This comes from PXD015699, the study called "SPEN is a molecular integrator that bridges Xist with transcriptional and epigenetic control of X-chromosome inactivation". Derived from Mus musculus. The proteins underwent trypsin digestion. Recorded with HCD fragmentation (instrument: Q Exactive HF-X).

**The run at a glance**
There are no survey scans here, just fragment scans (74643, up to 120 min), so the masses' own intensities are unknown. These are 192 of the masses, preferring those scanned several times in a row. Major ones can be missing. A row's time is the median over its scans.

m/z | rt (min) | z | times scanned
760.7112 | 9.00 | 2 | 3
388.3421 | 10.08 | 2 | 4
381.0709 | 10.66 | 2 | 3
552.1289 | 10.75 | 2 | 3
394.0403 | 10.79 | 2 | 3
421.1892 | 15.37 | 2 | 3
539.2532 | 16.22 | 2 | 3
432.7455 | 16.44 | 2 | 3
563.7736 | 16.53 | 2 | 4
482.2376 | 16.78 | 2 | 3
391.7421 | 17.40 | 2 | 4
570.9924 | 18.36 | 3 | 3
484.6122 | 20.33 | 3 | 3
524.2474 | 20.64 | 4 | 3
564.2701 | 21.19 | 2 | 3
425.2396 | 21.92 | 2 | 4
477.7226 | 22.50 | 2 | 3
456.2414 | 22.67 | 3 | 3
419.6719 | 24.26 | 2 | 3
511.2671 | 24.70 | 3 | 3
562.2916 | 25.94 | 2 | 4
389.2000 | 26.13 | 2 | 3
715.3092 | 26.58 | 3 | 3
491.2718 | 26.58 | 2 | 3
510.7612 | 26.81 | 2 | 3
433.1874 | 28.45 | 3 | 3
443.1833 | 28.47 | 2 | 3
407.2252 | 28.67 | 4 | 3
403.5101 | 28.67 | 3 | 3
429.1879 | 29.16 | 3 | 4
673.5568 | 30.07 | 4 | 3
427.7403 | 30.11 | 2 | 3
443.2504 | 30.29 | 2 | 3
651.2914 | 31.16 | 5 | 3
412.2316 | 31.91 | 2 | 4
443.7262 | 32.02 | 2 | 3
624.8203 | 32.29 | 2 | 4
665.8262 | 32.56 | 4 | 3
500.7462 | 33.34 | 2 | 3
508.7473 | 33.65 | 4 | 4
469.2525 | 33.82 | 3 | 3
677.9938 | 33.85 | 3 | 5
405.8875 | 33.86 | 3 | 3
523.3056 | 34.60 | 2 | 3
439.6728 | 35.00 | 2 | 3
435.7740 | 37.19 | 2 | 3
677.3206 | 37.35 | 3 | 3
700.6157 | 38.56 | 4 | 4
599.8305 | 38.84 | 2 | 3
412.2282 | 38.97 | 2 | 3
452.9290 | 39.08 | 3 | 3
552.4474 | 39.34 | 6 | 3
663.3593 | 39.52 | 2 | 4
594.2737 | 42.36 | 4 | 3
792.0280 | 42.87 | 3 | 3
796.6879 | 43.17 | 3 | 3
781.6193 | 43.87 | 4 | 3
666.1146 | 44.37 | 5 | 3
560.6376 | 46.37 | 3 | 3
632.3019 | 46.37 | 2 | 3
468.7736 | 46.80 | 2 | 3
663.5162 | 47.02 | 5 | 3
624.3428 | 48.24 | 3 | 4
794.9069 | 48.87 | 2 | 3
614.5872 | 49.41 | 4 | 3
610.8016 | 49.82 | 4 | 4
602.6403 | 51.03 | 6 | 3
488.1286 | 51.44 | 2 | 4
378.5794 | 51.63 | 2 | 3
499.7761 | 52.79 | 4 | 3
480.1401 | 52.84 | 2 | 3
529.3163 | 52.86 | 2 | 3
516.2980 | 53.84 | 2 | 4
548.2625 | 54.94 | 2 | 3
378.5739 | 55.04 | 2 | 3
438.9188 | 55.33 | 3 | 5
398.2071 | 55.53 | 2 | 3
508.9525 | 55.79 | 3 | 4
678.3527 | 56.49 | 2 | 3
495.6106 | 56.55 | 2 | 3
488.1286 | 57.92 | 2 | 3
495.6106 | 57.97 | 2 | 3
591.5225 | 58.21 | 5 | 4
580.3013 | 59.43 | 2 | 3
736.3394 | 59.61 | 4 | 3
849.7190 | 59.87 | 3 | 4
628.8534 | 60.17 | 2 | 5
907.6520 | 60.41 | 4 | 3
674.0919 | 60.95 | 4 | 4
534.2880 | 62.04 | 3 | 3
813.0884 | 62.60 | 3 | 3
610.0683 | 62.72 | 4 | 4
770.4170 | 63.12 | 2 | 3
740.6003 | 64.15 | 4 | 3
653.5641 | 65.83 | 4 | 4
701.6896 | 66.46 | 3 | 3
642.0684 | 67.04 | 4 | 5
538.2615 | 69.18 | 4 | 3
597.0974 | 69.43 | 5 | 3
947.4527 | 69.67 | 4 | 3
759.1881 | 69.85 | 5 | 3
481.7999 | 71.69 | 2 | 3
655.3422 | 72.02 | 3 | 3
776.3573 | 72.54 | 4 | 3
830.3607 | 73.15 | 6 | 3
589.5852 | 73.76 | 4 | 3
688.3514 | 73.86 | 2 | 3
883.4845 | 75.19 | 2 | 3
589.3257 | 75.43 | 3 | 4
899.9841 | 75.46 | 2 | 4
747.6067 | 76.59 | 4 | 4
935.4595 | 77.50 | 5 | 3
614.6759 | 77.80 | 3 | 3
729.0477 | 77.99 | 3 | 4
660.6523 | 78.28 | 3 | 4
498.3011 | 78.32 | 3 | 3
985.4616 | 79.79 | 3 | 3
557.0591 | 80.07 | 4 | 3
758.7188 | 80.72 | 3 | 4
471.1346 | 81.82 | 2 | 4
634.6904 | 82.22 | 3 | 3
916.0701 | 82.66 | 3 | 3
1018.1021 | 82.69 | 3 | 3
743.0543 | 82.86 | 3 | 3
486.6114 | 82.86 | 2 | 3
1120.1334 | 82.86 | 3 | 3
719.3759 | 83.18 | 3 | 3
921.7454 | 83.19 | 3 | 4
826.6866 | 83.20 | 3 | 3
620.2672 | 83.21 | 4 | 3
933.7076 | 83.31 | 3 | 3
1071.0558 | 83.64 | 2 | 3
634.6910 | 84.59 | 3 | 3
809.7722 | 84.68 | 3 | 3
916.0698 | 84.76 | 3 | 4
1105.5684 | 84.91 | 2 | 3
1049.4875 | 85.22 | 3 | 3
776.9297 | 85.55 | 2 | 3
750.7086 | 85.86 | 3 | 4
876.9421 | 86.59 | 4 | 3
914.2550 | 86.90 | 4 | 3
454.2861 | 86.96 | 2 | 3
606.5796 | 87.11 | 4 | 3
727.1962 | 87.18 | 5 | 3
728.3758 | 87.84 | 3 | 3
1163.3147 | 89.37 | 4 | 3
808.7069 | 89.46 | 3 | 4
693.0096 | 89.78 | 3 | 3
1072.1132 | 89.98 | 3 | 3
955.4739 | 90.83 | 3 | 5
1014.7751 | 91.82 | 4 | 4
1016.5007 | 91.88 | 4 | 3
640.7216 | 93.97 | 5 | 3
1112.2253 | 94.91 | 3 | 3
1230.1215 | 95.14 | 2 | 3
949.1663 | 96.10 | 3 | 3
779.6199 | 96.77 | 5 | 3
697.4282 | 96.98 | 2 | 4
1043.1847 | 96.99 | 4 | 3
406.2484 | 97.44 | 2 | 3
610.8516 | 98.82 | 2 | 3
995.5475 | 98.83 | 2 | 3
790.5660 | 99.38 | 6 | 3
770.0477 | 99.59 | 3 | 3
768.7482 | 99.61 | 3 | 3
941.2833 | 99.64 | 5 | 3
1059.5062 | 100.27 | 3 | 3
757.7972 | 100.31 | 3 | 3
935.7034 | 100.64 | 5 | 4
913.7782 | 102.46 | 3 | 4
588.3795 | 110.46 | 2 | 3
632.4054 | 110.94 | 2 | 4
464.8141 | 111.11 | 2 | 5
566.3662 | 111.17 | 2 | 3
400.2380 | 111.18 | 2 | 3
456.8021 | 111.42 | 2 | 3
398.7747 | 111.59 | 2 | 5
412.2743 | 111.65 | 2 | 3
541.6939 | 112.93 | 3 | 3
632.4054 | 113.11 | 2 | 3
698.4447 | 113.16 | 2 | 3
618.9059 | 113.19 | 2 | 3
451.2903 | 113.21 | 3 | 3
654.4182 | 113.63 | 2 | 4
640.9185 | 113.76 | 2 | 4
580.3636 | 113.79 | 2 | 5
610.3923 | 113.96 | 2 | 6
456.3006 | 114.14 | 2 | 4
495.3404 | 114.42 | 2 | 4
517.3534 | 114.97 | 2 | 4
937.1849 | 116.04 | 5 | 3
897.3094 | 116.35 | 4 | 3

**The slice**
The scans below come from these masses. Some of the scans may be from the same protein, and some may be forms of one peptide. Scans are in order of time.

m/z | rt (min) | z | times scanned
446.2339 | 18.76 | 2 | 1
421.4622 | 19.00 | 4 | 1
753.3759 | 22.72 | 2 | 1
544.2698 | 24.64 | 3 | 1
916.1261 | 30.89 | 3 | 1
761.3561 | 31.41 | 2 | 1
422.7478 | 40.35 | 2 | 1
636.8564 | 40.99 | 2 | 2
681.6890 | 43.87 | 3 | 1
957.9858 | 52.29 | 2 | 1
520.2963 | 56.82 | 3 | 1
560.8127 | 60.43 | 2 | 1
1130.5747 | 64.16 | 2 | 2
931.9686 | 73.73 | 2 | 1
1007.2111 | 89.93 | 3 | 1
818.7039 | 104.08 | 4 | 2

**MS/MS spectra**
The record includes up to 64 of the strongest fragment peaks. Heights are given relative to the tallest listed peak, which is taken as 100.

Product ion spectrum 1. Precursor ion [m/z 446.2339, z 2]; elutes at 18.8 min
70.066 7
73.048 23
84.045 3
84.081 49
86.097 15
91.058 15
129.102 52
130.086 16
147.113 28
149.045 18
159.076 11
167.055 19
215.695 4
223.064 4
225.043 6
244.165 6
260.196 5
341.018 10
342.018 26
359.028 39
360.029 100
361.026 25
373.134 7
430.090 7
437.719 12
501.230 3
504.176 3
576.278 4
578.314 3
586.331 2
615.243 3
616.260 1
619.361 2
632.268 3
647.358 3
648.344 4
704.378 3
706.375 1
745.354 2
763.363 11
Ion assignments: 147.113 is y1 +K, 260.196 is y2 +L, 648.344 is y5 +EQM, 763.363 is y6 +D, 501.230 is b4, 632.268 is b5 +M, 745.354 is b6 +L, 129.102 is y1-H2O, 130.086 is y1-NH3, 615.243 is b5-NH3, 437.719 is p-NH3++, 84.045 is E-H2O immonium, 84.081 is K-NH3 immonium, 86.097 is L/I immonium
Interpretation: KDEQMLK
P(correct): 99%
Other contenders: none
From: Importin subunit alpha-1 (Kpna2, P52293)

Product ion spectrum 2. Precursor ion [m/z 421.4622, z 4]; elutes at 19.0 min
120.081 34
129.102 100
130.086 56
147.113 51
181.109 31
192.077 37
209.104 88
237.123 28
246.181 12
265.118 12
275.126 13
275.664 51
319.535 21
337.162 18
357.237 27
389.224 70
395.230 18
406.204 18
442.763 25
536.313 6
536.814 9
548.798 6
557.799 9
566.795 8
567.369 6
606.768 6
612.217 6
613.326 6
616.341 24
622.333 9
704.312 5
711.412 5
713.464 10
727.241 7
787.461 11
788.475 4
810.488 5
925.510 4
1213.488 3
Ion assignments: 147.113 is y1 +K, 246.181 is y2 +V, 713.464 is y6, 357.237 is y6++, 319.535 is y8+++ +DK, 536.313 is y9++ +D, 622.333 is y11++ +GD, 209.104 is b2 +AH, 337.162 is b3 +Q, 612.217 is b6 +CGD, 727.241 is b7 +D, 129.102 is y1-H2O, 130.086 is y1-NH3, 613.326 is y11-H2O++, 181.109 is a2
Interpretation: AHQCGDDDKTRPLVK
P(correct): 99%
Other contenders: none
From: Telomerase RNA component interacting RNase (Trir, Q9D735)

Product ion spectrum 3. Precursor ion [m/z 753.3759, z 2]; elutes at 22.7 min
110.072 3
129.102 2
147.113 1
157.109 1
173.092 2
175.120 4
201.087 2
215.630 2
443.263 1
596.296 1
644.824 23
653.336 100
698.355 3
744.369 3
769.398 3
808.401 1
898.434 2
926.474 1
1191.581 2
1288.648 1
Ion assignments: 175.120 is y1 +R, 698.355 is y8, 769.398 is y9 +A, 898.434 is y10 +E, 653.336 is y14++, 201.087 is b2 +AE, 808.401 is b8, 157.109 is y1-H2O, 1191.581 is y13-NH3, 596.296 is y13-NH3++, 1288.648 is y14-NH3, 644.824 is y14-NH3++, 173.092 is a2, 744.369 is p-H2O++
Interpretation: AEPPGREAPGPAGSGR
P(correct): 90%
Other contenders: none
From: Telomerase RNA component interacting RNase (Trir, Q9D735)

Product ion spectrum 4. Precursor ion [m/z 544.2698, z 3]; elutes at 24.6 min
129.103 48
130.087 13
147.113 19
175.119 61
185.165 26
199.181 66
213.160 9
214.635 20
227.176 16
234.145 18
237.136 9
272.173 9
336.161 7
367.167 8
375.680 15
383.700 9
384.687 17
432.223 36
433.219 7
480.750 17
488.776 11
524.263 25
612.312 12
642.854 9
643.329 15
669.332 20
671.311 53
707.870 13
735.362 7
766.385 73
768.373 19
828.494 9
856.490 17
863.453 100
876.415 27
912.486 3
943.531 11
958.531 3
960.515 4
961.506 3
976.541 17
Ion assignments: 612.312 is y5, 669.332 is y6 +G, 766.385 is y7 +P, 383.700 is y7++, 863.453 is y8 +P, 432.223 is y8++, 480.750 is y9++ +P, 671.311 is b5, 336.161 is b5++, 768.373 is b6 +P, 384.687 is b6++, 433.219 is b7++ +P, 524.263 is b4-H2O, 375.680 is b6-H2O++
Interpretation: QRQEEPPPGPQRPD
P(correct): 90%
Other contenders: none
From: Telomerase RNA component interacting RNase (Trir, Q9D735)

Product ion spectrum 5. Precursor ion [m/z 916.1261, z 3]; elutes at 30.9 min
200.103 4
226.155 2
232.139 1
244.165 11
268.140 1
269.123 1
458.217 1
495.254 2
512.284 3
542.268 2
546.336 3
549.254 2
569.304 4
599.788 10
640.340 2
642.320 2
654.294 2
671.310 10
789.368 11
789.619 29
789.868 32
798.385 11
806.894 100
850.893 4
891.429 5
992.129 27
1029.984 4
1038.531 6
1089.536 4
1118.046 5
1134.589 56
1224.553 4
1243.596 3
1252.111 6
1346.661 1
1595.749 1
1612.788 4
Ion assignments: 244.165 is y2 +PK, 512.284 is y5 +PGN, 569.304 is y6 +G, 640.340 is y7 +A, 1134.589 is y13, 1346.661 is y15 +PD, 1038.531 is y22++, 542.268 is b4, 671.310 is b5 +E, 1612.788 is b14, 806.894 is b14++, 1089.536 is b21++, 1118.046 is b22++ +G, 1252.111 is b25++ +PGN, 226.155 is y2-H2O, 495.254 is y5-NH3, 268.140 is b2-NH3, 1595.749 is b14-NH3, 798.385 is b14-NH3++, 1243.596 is b25-NH3++, 200.103 is AAG internal, 269.123 is PGN internal
Interpretation: QRQEEPPPGPQRPDPPASAAAGPGNPK
P(correct): 90%
Other contenders: none
From: Telomerase RNA component interacting RNase (Trir, Q9D735)

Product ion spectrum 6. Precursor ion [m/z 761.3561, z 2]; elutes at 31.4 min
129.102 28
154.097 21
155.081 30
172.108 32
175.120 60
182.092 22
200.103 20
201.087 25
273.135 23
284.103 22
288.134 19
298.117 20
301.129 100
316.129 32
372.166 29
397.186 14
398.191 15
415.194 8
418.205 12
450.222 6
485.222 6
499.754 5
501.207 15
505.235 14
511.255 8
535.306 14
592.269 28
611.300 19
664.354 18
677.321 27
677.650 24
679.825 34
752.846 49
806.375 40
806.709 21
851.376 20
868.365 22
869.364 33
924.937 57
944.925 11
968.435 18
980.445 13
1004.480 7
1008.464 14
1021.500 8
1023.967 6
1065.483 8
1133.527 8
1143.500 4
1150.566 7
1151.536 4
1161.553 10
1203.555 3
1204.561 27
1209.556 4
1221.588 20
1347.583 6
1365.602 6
Ion assignments: 175.120 is y1 +R, 535.306 is y4 +RFG, 664.354 is y5 +E, 1021.500 is y8 +EVE, 511.255 is y8++, 1150.566 is y9 +E, 1221.588 is y10 +A, 611.300 is y10++, 679.825 is y11++ +H, 301.129 is b2 +YH, 372.166 is b3 +A, 501.207 is b4 +E, 1143.500 is b9, 1347.583 is b11 +FG, 1004.480 is y8-NH3, 1133.527 is y9-NH3, 1203.555 is y10-H2O, 1204.561 is y10-NH3, 273.135 is a2, 752.846 is p-NH3++, 415.194 is EER internal
Interpretation: YHAEEVEERFGR
P(correct): 99%
Other contenders: none
From: Zinc finger CCHC domain-containing protein 8 (Zcchc8, Q9CYA6)

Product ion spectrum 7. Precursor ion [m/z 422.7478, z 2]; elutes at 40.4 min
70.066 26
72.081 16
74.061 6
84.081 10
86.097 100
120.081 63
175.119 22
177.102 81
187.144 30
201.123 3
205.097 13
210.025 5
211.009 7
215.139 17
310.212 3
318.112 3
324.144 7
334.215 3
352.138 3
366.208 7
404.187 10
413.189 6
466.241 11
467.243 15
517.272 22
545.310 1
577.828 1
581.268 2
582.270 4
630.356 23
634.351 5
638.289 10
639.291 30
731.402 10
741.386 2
Ion assignments: 175.119 is y1 +R, 404.187 is y3 +ND, 517.272 is y4 +L, 630.356 is y5 +I, 731.402 is y6 +T, 366.208 is y6++, 215.139 is b2 +LT, 310.212 is b3-H2O, 187.144 is a2, 74.061 is T immonium, 86.097 is L/I immonium
Interpretation: LTILNDR
P(correct): 99%
Other contenders: none
From: Nck-associated protein 1 (Nckap1, P28660) (or a close relative)

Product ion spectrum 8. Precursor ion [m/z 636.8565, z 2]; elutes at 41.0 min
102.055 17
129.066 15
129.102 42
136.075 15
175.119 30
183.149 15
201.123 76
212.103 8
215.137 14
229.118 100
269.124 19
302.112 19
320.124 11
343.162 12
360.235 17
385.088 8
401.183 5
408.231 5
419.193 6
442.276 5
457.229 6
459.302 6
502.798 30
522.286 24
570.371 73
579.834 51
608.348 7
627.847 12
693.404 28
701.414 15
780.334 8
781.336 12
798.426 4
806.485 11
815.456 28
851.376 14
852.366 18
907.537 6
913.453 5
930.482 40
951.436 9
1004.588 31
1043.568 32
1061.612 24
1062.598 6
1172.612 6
Ion assignments: 175.119 is y1 +R, 360.235 is y3 +GK, 459.302 is y4 +V, 693.404 is y6 +SF, 806.485 is y7 +L, 907.537 is y8 +T, 1004.588 is y9 +P, 502.798 is y9++, 1061.612 is y10 +G, 579.834 is y11++ +P, 608.348 is y12++ +G, 212.103 is b3 +GGP, 269.124 is b4 +G, 442.276 is y4-NH3, 627.847 is p-H2O++
Interpretation: GGPGPTLSFVGKR
P(correct): 99%
Other contenders: none
From: Telomerase RNA component interacting RNase (Trir, Q9D735)

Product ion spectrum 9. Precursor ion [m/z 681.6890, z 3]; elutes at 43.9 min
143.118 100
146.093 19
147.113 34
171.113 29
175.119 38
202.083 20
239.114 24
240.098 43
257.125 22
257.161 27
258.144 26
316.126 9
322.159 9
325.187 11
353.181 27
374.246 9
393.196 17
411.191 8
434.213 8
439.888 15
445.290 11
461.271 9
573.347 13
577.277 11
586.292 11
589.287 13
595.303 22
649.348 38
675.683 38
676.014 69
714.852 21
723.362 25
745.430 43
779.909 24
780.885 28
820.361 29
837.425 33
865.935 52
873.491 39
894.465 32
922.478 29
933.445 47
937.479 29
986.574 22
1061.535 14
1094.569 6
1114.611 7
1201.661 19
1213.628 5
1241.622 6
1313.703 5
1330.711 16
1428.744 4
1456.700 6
Ion assignments: 147.113 is y1 +K, 374.246 is y3 +AR, 445.290 is y4 +A, 573.347 is y5 +Q, 745.430 is y7 +AT, 873.491 is y8 +Q, 986.574 is y9 +L, 1201.661 is y11 +SQ, 1330.711 is y12 +E, 171.113 is b2 +GI, 143.118 is a2, 257.161 is a3, 675.683 is p-H2O+++, 676.014 is p-NH3+++, 316.126 is NSN internal
Interpretation: GINSNNLESQLQATQAARK
P(correct): 99%
Other contenders: none
From: Importin subunit alpha-1 (Kpna2, P52293)

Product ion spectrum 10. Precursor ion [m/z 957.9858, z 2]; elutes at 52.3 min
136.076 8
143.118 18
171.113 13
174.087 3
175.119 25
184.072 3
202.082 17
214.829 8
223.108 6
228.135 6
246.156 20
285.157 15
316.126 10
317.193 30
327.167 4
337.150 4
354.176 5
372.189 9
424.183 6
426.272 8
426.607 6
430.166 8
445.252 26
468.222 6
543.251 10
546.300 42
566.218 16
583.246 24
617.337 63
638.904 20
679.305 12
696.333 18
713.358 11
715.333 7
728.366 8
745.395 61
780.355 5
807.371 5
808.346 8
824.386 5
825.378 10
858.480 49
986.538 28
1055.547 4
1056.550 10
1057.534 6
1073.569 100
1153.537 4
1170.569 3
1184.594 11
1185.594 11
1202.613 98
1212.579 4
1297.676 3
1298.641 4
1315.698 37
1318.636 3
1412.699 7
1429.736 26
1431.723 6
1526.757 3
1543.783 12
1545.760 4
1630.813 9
Relative to scan 9, the neutral mass is about 128.09 Da lighter. Shared peaks include scan 9's b2. Moved by the same mass: that scan's y3 to 246.156 (y2 here), y4 to 317.193 (y3 here), y5 to 445.252 (y4 here), y7 to 617.337 (y6 here), y8 to 745.395 (y7 here).
Ion assignments: 175.119 is y1 +R, 246.156 is y2 +A, 317.193 is y3 +A, 445.252 is y4 +Q, 546.300 is y5 +T, 617.337 is y6 +A, 745.395 is y7 +Q, 858.480 is y8 +L, 986.538 is y9 +Q, 1073.569 is y10 +S, 1202.613 is y11 +E, 1315.698 is y12 +L, 1429.736 is y13 +N, 1543.783 is y14 +N, 1630.813 is y15 +S, 171.113 is b2 +GI, 285.157 is b3 +N, 372.189 is b4 +S, 713.358 is b7 +NNL, 1170.569 is b11, 1298.641 is b12 +Q, 728.366 is y7-NH3, 1056.550 is y10-NH3, 1184.594 is y11-H2O, 1185.594 is y11-NH3, 1297.676 is y12-H2O, 1526.757 is y14-NH3, 354.176 is b4-H2O, 468.222 is b5-H2O, 583.246 is b6-NH3, 696.333 is b7-NH3, 824.386 is b8-H2O, 825.378 is b8-NH3, 143.118 is a2, 174.087 is NS-CO internal, 184.072 is NS-H2O internal, 202.082 is NS internal, 228.135 is IN internal, 316.126 is NSN internal, 430.166 is NSNN internal
Interpretation: GINSNNLESQLQATQAAR
P(correct): 99%
Other contenders: none
From: Importin subunit alpha-1 (Kpna2, P52293)

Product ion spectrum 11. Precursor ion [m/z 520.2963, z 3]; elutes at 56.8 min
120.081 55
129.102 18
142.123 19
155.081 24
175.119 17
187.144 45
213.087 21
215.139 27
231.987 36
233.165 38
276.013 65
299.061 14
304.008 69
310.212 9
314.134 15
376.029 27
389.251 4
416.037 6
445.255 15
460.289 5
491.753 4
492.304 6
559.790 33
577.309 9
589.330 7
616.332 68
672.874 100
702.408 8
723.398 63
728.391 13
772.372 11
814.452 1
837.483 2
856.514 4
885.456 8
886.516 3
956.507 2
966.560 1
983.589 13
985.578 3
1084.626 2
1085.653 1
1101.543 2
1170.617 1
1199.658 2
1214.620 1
Compared with scan 7, this peptide measures about 714.39 Da heavier. Shared peaks include scan 7's b2 and y1. Moved by the same mass, divided by the ion's charge: that scan's y6++ to 723.398 (y13++ here).
Ion assignments: 175.119 is y1 +R, 389.251 is y3 +LT, 577.309 is y5 +GM, 445.255 is y8++ +RGV, 559.790 is y10++ +ND, 616.332 is y11++ +L, 672.874 is y12++ +I, 723.398 is y13++ +T, 215.139 is b2 +LT, 1101.543 is y10-NH3, 1214.620 is y11-NH3, 310.212 is b3-H2O, 187.144 is a2
Interpretation: LTILNDRGVGMLTR
P(correct): 99%
Other contenders: none
From: Nck-associated protein 1 (Nckap1, P28660)

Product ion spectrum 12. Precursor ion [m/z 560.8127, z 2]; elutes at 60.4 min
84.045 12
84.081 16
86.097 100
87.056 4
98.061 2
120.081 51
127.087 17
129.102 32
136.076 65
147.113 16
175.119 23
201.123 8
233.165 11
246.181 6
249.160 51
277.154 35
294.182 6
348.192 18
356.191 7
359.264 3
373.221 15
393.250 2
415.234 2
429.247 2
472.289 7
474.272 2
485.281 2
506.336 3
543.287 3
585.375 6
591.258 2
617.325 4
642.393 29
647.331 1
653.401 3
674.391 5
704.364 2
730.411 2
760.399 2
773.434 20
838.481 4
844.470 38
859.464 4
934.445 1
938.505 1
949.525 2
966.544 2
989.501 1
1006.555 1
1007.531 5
Ion assignments: 175.119 is y1 +R, 373.221 is y3 +PT, 472.289 is y4 +V, 585.375 is y5 +L, 642.393 is y6 +G, 773.434 is y7 +M, 844.470 is y8 +A, 1007.531 is y9 +Y, 277.154 is b2 +LY, 348.192 is b3 +A, 356.191 is y3-NH3, 249.160 is a2, 86.097 is L/I immonium, 136.076 is Y immonium
Interpretation: LYAMGLVPTR
P(correct): 99%
Other contenders: none
From: U3 small nucleolar ribonucleoprotein protein IMP3 (Imp3, Q921Y2)

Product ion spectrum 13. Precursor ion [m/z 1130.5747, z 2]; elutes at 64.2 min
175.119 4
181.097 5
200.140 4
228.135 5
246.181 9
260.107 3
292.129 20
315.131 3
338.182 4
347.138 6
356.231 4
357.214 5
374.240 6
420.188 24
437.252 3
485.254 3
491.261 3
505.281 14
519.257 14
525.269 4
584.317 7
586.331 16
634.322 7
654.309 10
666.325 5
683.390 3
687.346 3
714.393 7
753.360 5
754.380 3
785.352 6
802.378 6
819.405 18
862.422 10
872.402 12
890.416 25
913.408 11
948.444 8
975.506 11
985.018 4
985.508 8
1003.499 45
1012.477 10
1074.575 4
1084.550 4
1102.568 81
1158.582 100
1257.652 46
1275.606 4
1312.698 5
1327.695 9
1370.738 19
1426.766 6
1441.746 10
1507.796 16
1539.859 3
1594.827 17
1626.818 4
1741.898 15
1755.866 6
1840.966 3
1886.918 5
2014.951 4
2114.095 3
Ion assignments: 246.181 is y2 +VK, 374.240 is y3 +Q, 505.281 is y4 +M, 634.322 is y5 +E, 819.405 is y7 +GQ, 948.444 is y8 +E, 1158.582 is y10 +PL, 1257.652 is y11 +V, 1370.738 is y12 +I, 1507.796 is y13 +H, 1594.827 is y14 +S, 1741.898 is y15 +F, 1840.966 is y16 +V, 985.018 is y17++ +Q, 292.129 is b2 +YQ, 420.188 is b3 +Q, 519.257 is b4 +V, 666.325 is b5 +F, 753.360 is b6 +S, 890.416 is b7 +H, 1003.499 is b8 +I, 1102.568 is b9 +V, 1312.698 is b11 +PL, 1441.746 is b12 +E, 1626.818 is b14 +GQ, 1755.866 is b15 +E, 1886.918 is b16 +M, 2014.951 is b17 +Q, 356.231 is y3-H2O, 357.214 is y3-NH3, 802.378 is y7-NH3, 872.402 is b7-H2O, 1084.550 is b9-H2O, 491.261 is a4, 862.422 is a7, 975.506 is a8, 1074.575 is a9, 200.140 is QV-CO internal, 228.135 is QV internal, 260.107 is MQ internal, 315.131 is EGQ internal, 338.182 is SHI internal, 437.252 is SHIV internal, 485.254 is FSHI internal, 525.269 is PLEGQ internal, 654.309 is PLEGQE internal
Interpretation: YQQVFSHIVPLEGQEMQVK
P(correct): 99%
Other contenders: none
From: Zinc finger CCHC domain-containing protein 8 (Zcchc8, Q9CYA6)

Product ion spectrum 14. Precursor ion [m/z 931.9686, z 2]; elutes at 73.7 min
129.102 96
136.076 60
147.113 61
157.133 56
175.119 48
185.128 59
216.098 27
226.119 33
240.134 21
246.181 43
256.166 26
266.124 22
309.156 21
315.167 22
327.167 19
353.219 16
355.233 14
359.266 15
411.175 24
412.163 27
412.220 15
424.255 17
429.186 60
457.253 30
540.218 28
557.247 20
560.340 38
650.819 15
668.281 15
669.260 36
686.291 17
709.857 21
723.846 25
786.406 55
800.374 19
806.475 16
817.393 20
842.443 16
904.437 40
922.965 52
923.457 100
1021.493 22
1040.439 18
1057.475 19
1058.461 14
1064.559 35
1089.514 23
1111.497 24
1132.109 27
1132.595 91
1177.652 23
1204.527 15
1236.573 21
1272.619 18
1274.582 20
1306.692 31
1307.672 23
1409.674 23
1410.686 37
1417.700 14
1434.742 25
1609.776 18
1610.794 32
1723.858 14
Ion assignments: 147.113 is y1 +K, 246.181 is y2 +V, 359.266 is y3 +L, 560.340 is y5 +SN, 806.475 is y7 +FV, 1064.559 is y9 +EE, 1177.652 is y10 +I, 1306.692 is y11 +E, 1434.742 is y12 +Q, 786.406 is y13++ +H, 429.186 is b3 +QYH, 557.247 is b4 +Q, 686.291 is b5 +E, 1204.527 is b9, 129.102 is y1-H2O, 411.175 is b3-H2O, 412.163 is b3-NH3, 540.218 is b4-NH3, 668.281 is b5-H2O, 669.260 is b5-NH3, 1040.439 is b8-NH3, 800.374 is b13-H2O++, 922.965 is p-H2O++, 923.457 is p-NH3++, 266.124 is HQ internal, 315.167 is SNL internal, 136.076 is Y immonium
Interpretation: QYHQEIEEFVSNLVK
P(correct): 99%
Other contenders: none
From: Zinc finger CCHC domain-containing protein 8 (Zcchc8, Q9CYA6)
Probable co-eluting peptide: ALASSVPGATTLLSLHDSEVSLNAPANR/3 at m/z 931.16, with 175.119 is y1, 185.128 is b2, 256.166 is b3, 457.253 is y4, 842.443 is y8, 1272.619 is y12, 1409.674 is y13

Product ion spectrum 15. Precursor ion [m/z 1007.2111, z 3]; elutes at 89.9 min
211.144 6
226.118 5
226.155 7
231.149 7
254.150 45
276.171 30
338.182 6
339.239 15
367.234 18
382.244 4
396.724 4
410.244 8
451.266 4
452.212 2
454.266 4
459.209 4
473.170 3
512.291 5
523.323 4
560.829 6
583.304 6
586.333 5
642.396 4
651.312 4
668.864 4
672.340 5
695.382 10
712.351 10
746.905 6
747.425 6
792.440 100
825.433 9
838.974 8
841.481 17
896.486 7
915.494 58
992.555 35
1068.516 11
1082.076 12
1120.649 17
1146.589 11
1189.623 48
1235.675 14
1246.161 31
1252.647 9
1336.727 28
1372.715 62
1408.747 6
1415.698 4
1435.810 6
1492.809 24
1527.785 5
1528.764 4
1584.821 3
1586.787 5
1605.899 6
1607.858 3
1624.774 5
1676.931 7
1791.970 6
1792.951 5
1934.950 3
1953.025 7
Ion assignments: 338.182 is y2 +YR, 451.266 is y3 +I, 695.382 is y5 +PF, 792.440 is y6 +P, 396.724 is y6++, 992.555 is y8 +SL, 1120.649 is y9 +K, 560.829 is y9++, 1235.675 is y10 +D, 1336.727 is y11 +T, 668.864 is y11++, 1435.810 is y12 +V, 1492.809 is y13 +G, 746.905 is y13++, 1605.899 is y14 +L, 1676.931 is y15 +A, 838.974 is y15++, 1791.970 is y16 +D, 896.486 is y16++, 1189.623 is y21++, 1246.161 is y22++ +I, 1372.715 is y25++ +PGV, 276.171 is b2 +FK, 642.396 is b6, 672.340 is b12++, 1527.785 is b14 +AL, 1584.821 is b15 +G, 512.291 is b5-NH3, 211.144 is LP internal, 226.155 is KP internal, 254.150 is PGV internal, 367.234 is PGVI internal, 382.244 is KPGV internal, 454.266 is PGVIS internal, 459.209 is ISEE internal, 583.304 is PGVISE internal
Interpretation: FKPGVISEELQDALGVTDKSLPPFIYR
P(correct): 99%
Other contenders: none
From: Zinc finger CCHC domain-containing protein 8 (Zcchc8, Q9CYA6)

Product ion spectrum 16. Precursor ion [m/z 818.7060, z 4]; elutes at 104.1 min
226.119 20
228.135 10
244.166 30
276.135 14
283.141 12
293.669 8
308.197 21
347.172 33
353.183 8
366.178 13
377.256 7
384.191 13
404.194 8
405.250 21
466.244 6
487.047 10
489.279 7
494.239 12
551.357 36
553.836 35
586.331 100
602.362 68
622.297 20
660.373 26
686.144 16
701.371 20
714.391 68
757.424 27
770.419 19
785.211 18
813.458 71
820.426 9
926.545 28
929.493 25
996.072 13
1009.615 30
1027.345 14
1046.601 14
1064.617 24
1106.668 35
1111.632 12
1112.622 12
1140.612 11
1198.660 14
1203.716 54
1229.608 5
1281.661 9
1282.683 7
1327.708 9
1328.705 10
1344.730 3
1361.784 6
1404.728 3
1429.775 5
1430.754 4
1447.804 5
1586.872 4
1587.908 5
Ion assignments: 244.166 is y2 +PK, 551.357 is y5 +PPL, 1009.615 is y9, 1106.668 is y10 +P, 553.836 is y10++, 1203.716 is y11 +P, 602.362 is y11++, 1361.784 is y13 +GT, 1586.872 is y15 +PQ, 996.072 is y19++, 1046.601 is y20++ +T, 347.172 is b3 +AFQ, 494.239 is b4 +F, 622.297 is b5 +Q, 929.493 is b8 +PPL, 1281.661 is b12, 466.244 is a4, 283.141 is PQG internal, 308.197 is PPL internal, 353.183 is PPGT internal, 384.191 is PQGT internal, 404.194 is QFQ internal, 405.250 is PPLP internal
Interpretation: AFQFQPPLPPGTPPPLPQGTPPPLFTPPLPK
P(correct): 90%
Other contenders: none
From: Zinc finger CCHC domain-containing protein 8 (Zcchc8, Q9CYA6)

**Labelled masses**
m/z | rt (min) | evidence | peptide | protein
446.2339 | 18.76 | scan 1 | KDEQMLK | Kpna2
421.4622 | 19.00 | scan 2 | AHQCGDDDKTRPLVK | Trir
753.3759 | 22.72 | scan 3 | AEPPGREAPGPAGSGR | Trir
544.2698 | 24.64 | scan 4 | QRQEEPPPGPQRPD | Trir
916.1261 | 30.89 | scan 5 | QRQEEPPPGPQRPDPPASAAAGPGNPK | Trir
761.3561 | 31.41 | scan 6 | YHAEEVEERFGR | Zcchc8
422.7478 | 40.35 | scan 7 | LTILNDR | Nckap1 (or a close relative)
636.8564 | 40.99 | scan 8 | GGPGPTLSFVGKR | Trir
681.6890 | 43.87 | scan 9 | GINSNNLESQLQATQAARK | Kpna2
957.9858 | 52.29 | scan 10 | GINSNNLESQLQATQAAR | Kpna2
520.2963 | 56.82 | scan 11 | LTILNDRGVGMLTR | Nckap1
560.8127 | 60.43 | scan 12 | LYAMGLVPTR | Imp3
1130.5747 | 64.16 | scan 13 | YQQVFSHIVPLEGQEMQVK | Zcchc8
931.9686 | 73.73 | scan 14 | QYHQEIEEFVSNLVK | Zcchc8
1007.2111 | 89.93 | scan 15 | FKPGVISEELQDALGVTDKSLPPFIYR | Zcchc8
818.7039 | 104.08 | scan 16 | AFQFQPPLPPGTPPPLPQGTPPPLFTPPLPK | Zcchc8

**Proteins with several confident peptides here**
- Scans 1, 9 and 10: 3 peptides of Importin subunit alpha-1 (Kpna2, P52293). These scans cover residues 43-49 and 84-102 of its 529 residues.
- Scans 2, 3, 4, 5 and 8: 5 peptides of Telomerase RNA component interacting RNase (Trir, Q9D735). These scans cover residues 8-23, 75-101, 104-116 and 159-173 of its 173 residues.
- Scans 6, 13, 14, 15 and 16: 5 peptides of Zinc finger CCHC domain-containing protein 8 (Zcchc8, Q9CYA6). These scans cover residues 110-124, 206-224, 277-315 and 463-493 of its 709 residues.
- Scans 7 and 11: 2 peptides of Nck-associated protein 1 (Nckap1, P28660). These scans cover residues 17-30 of its 1128 residues. 1 of the peptides could also come from a close relative.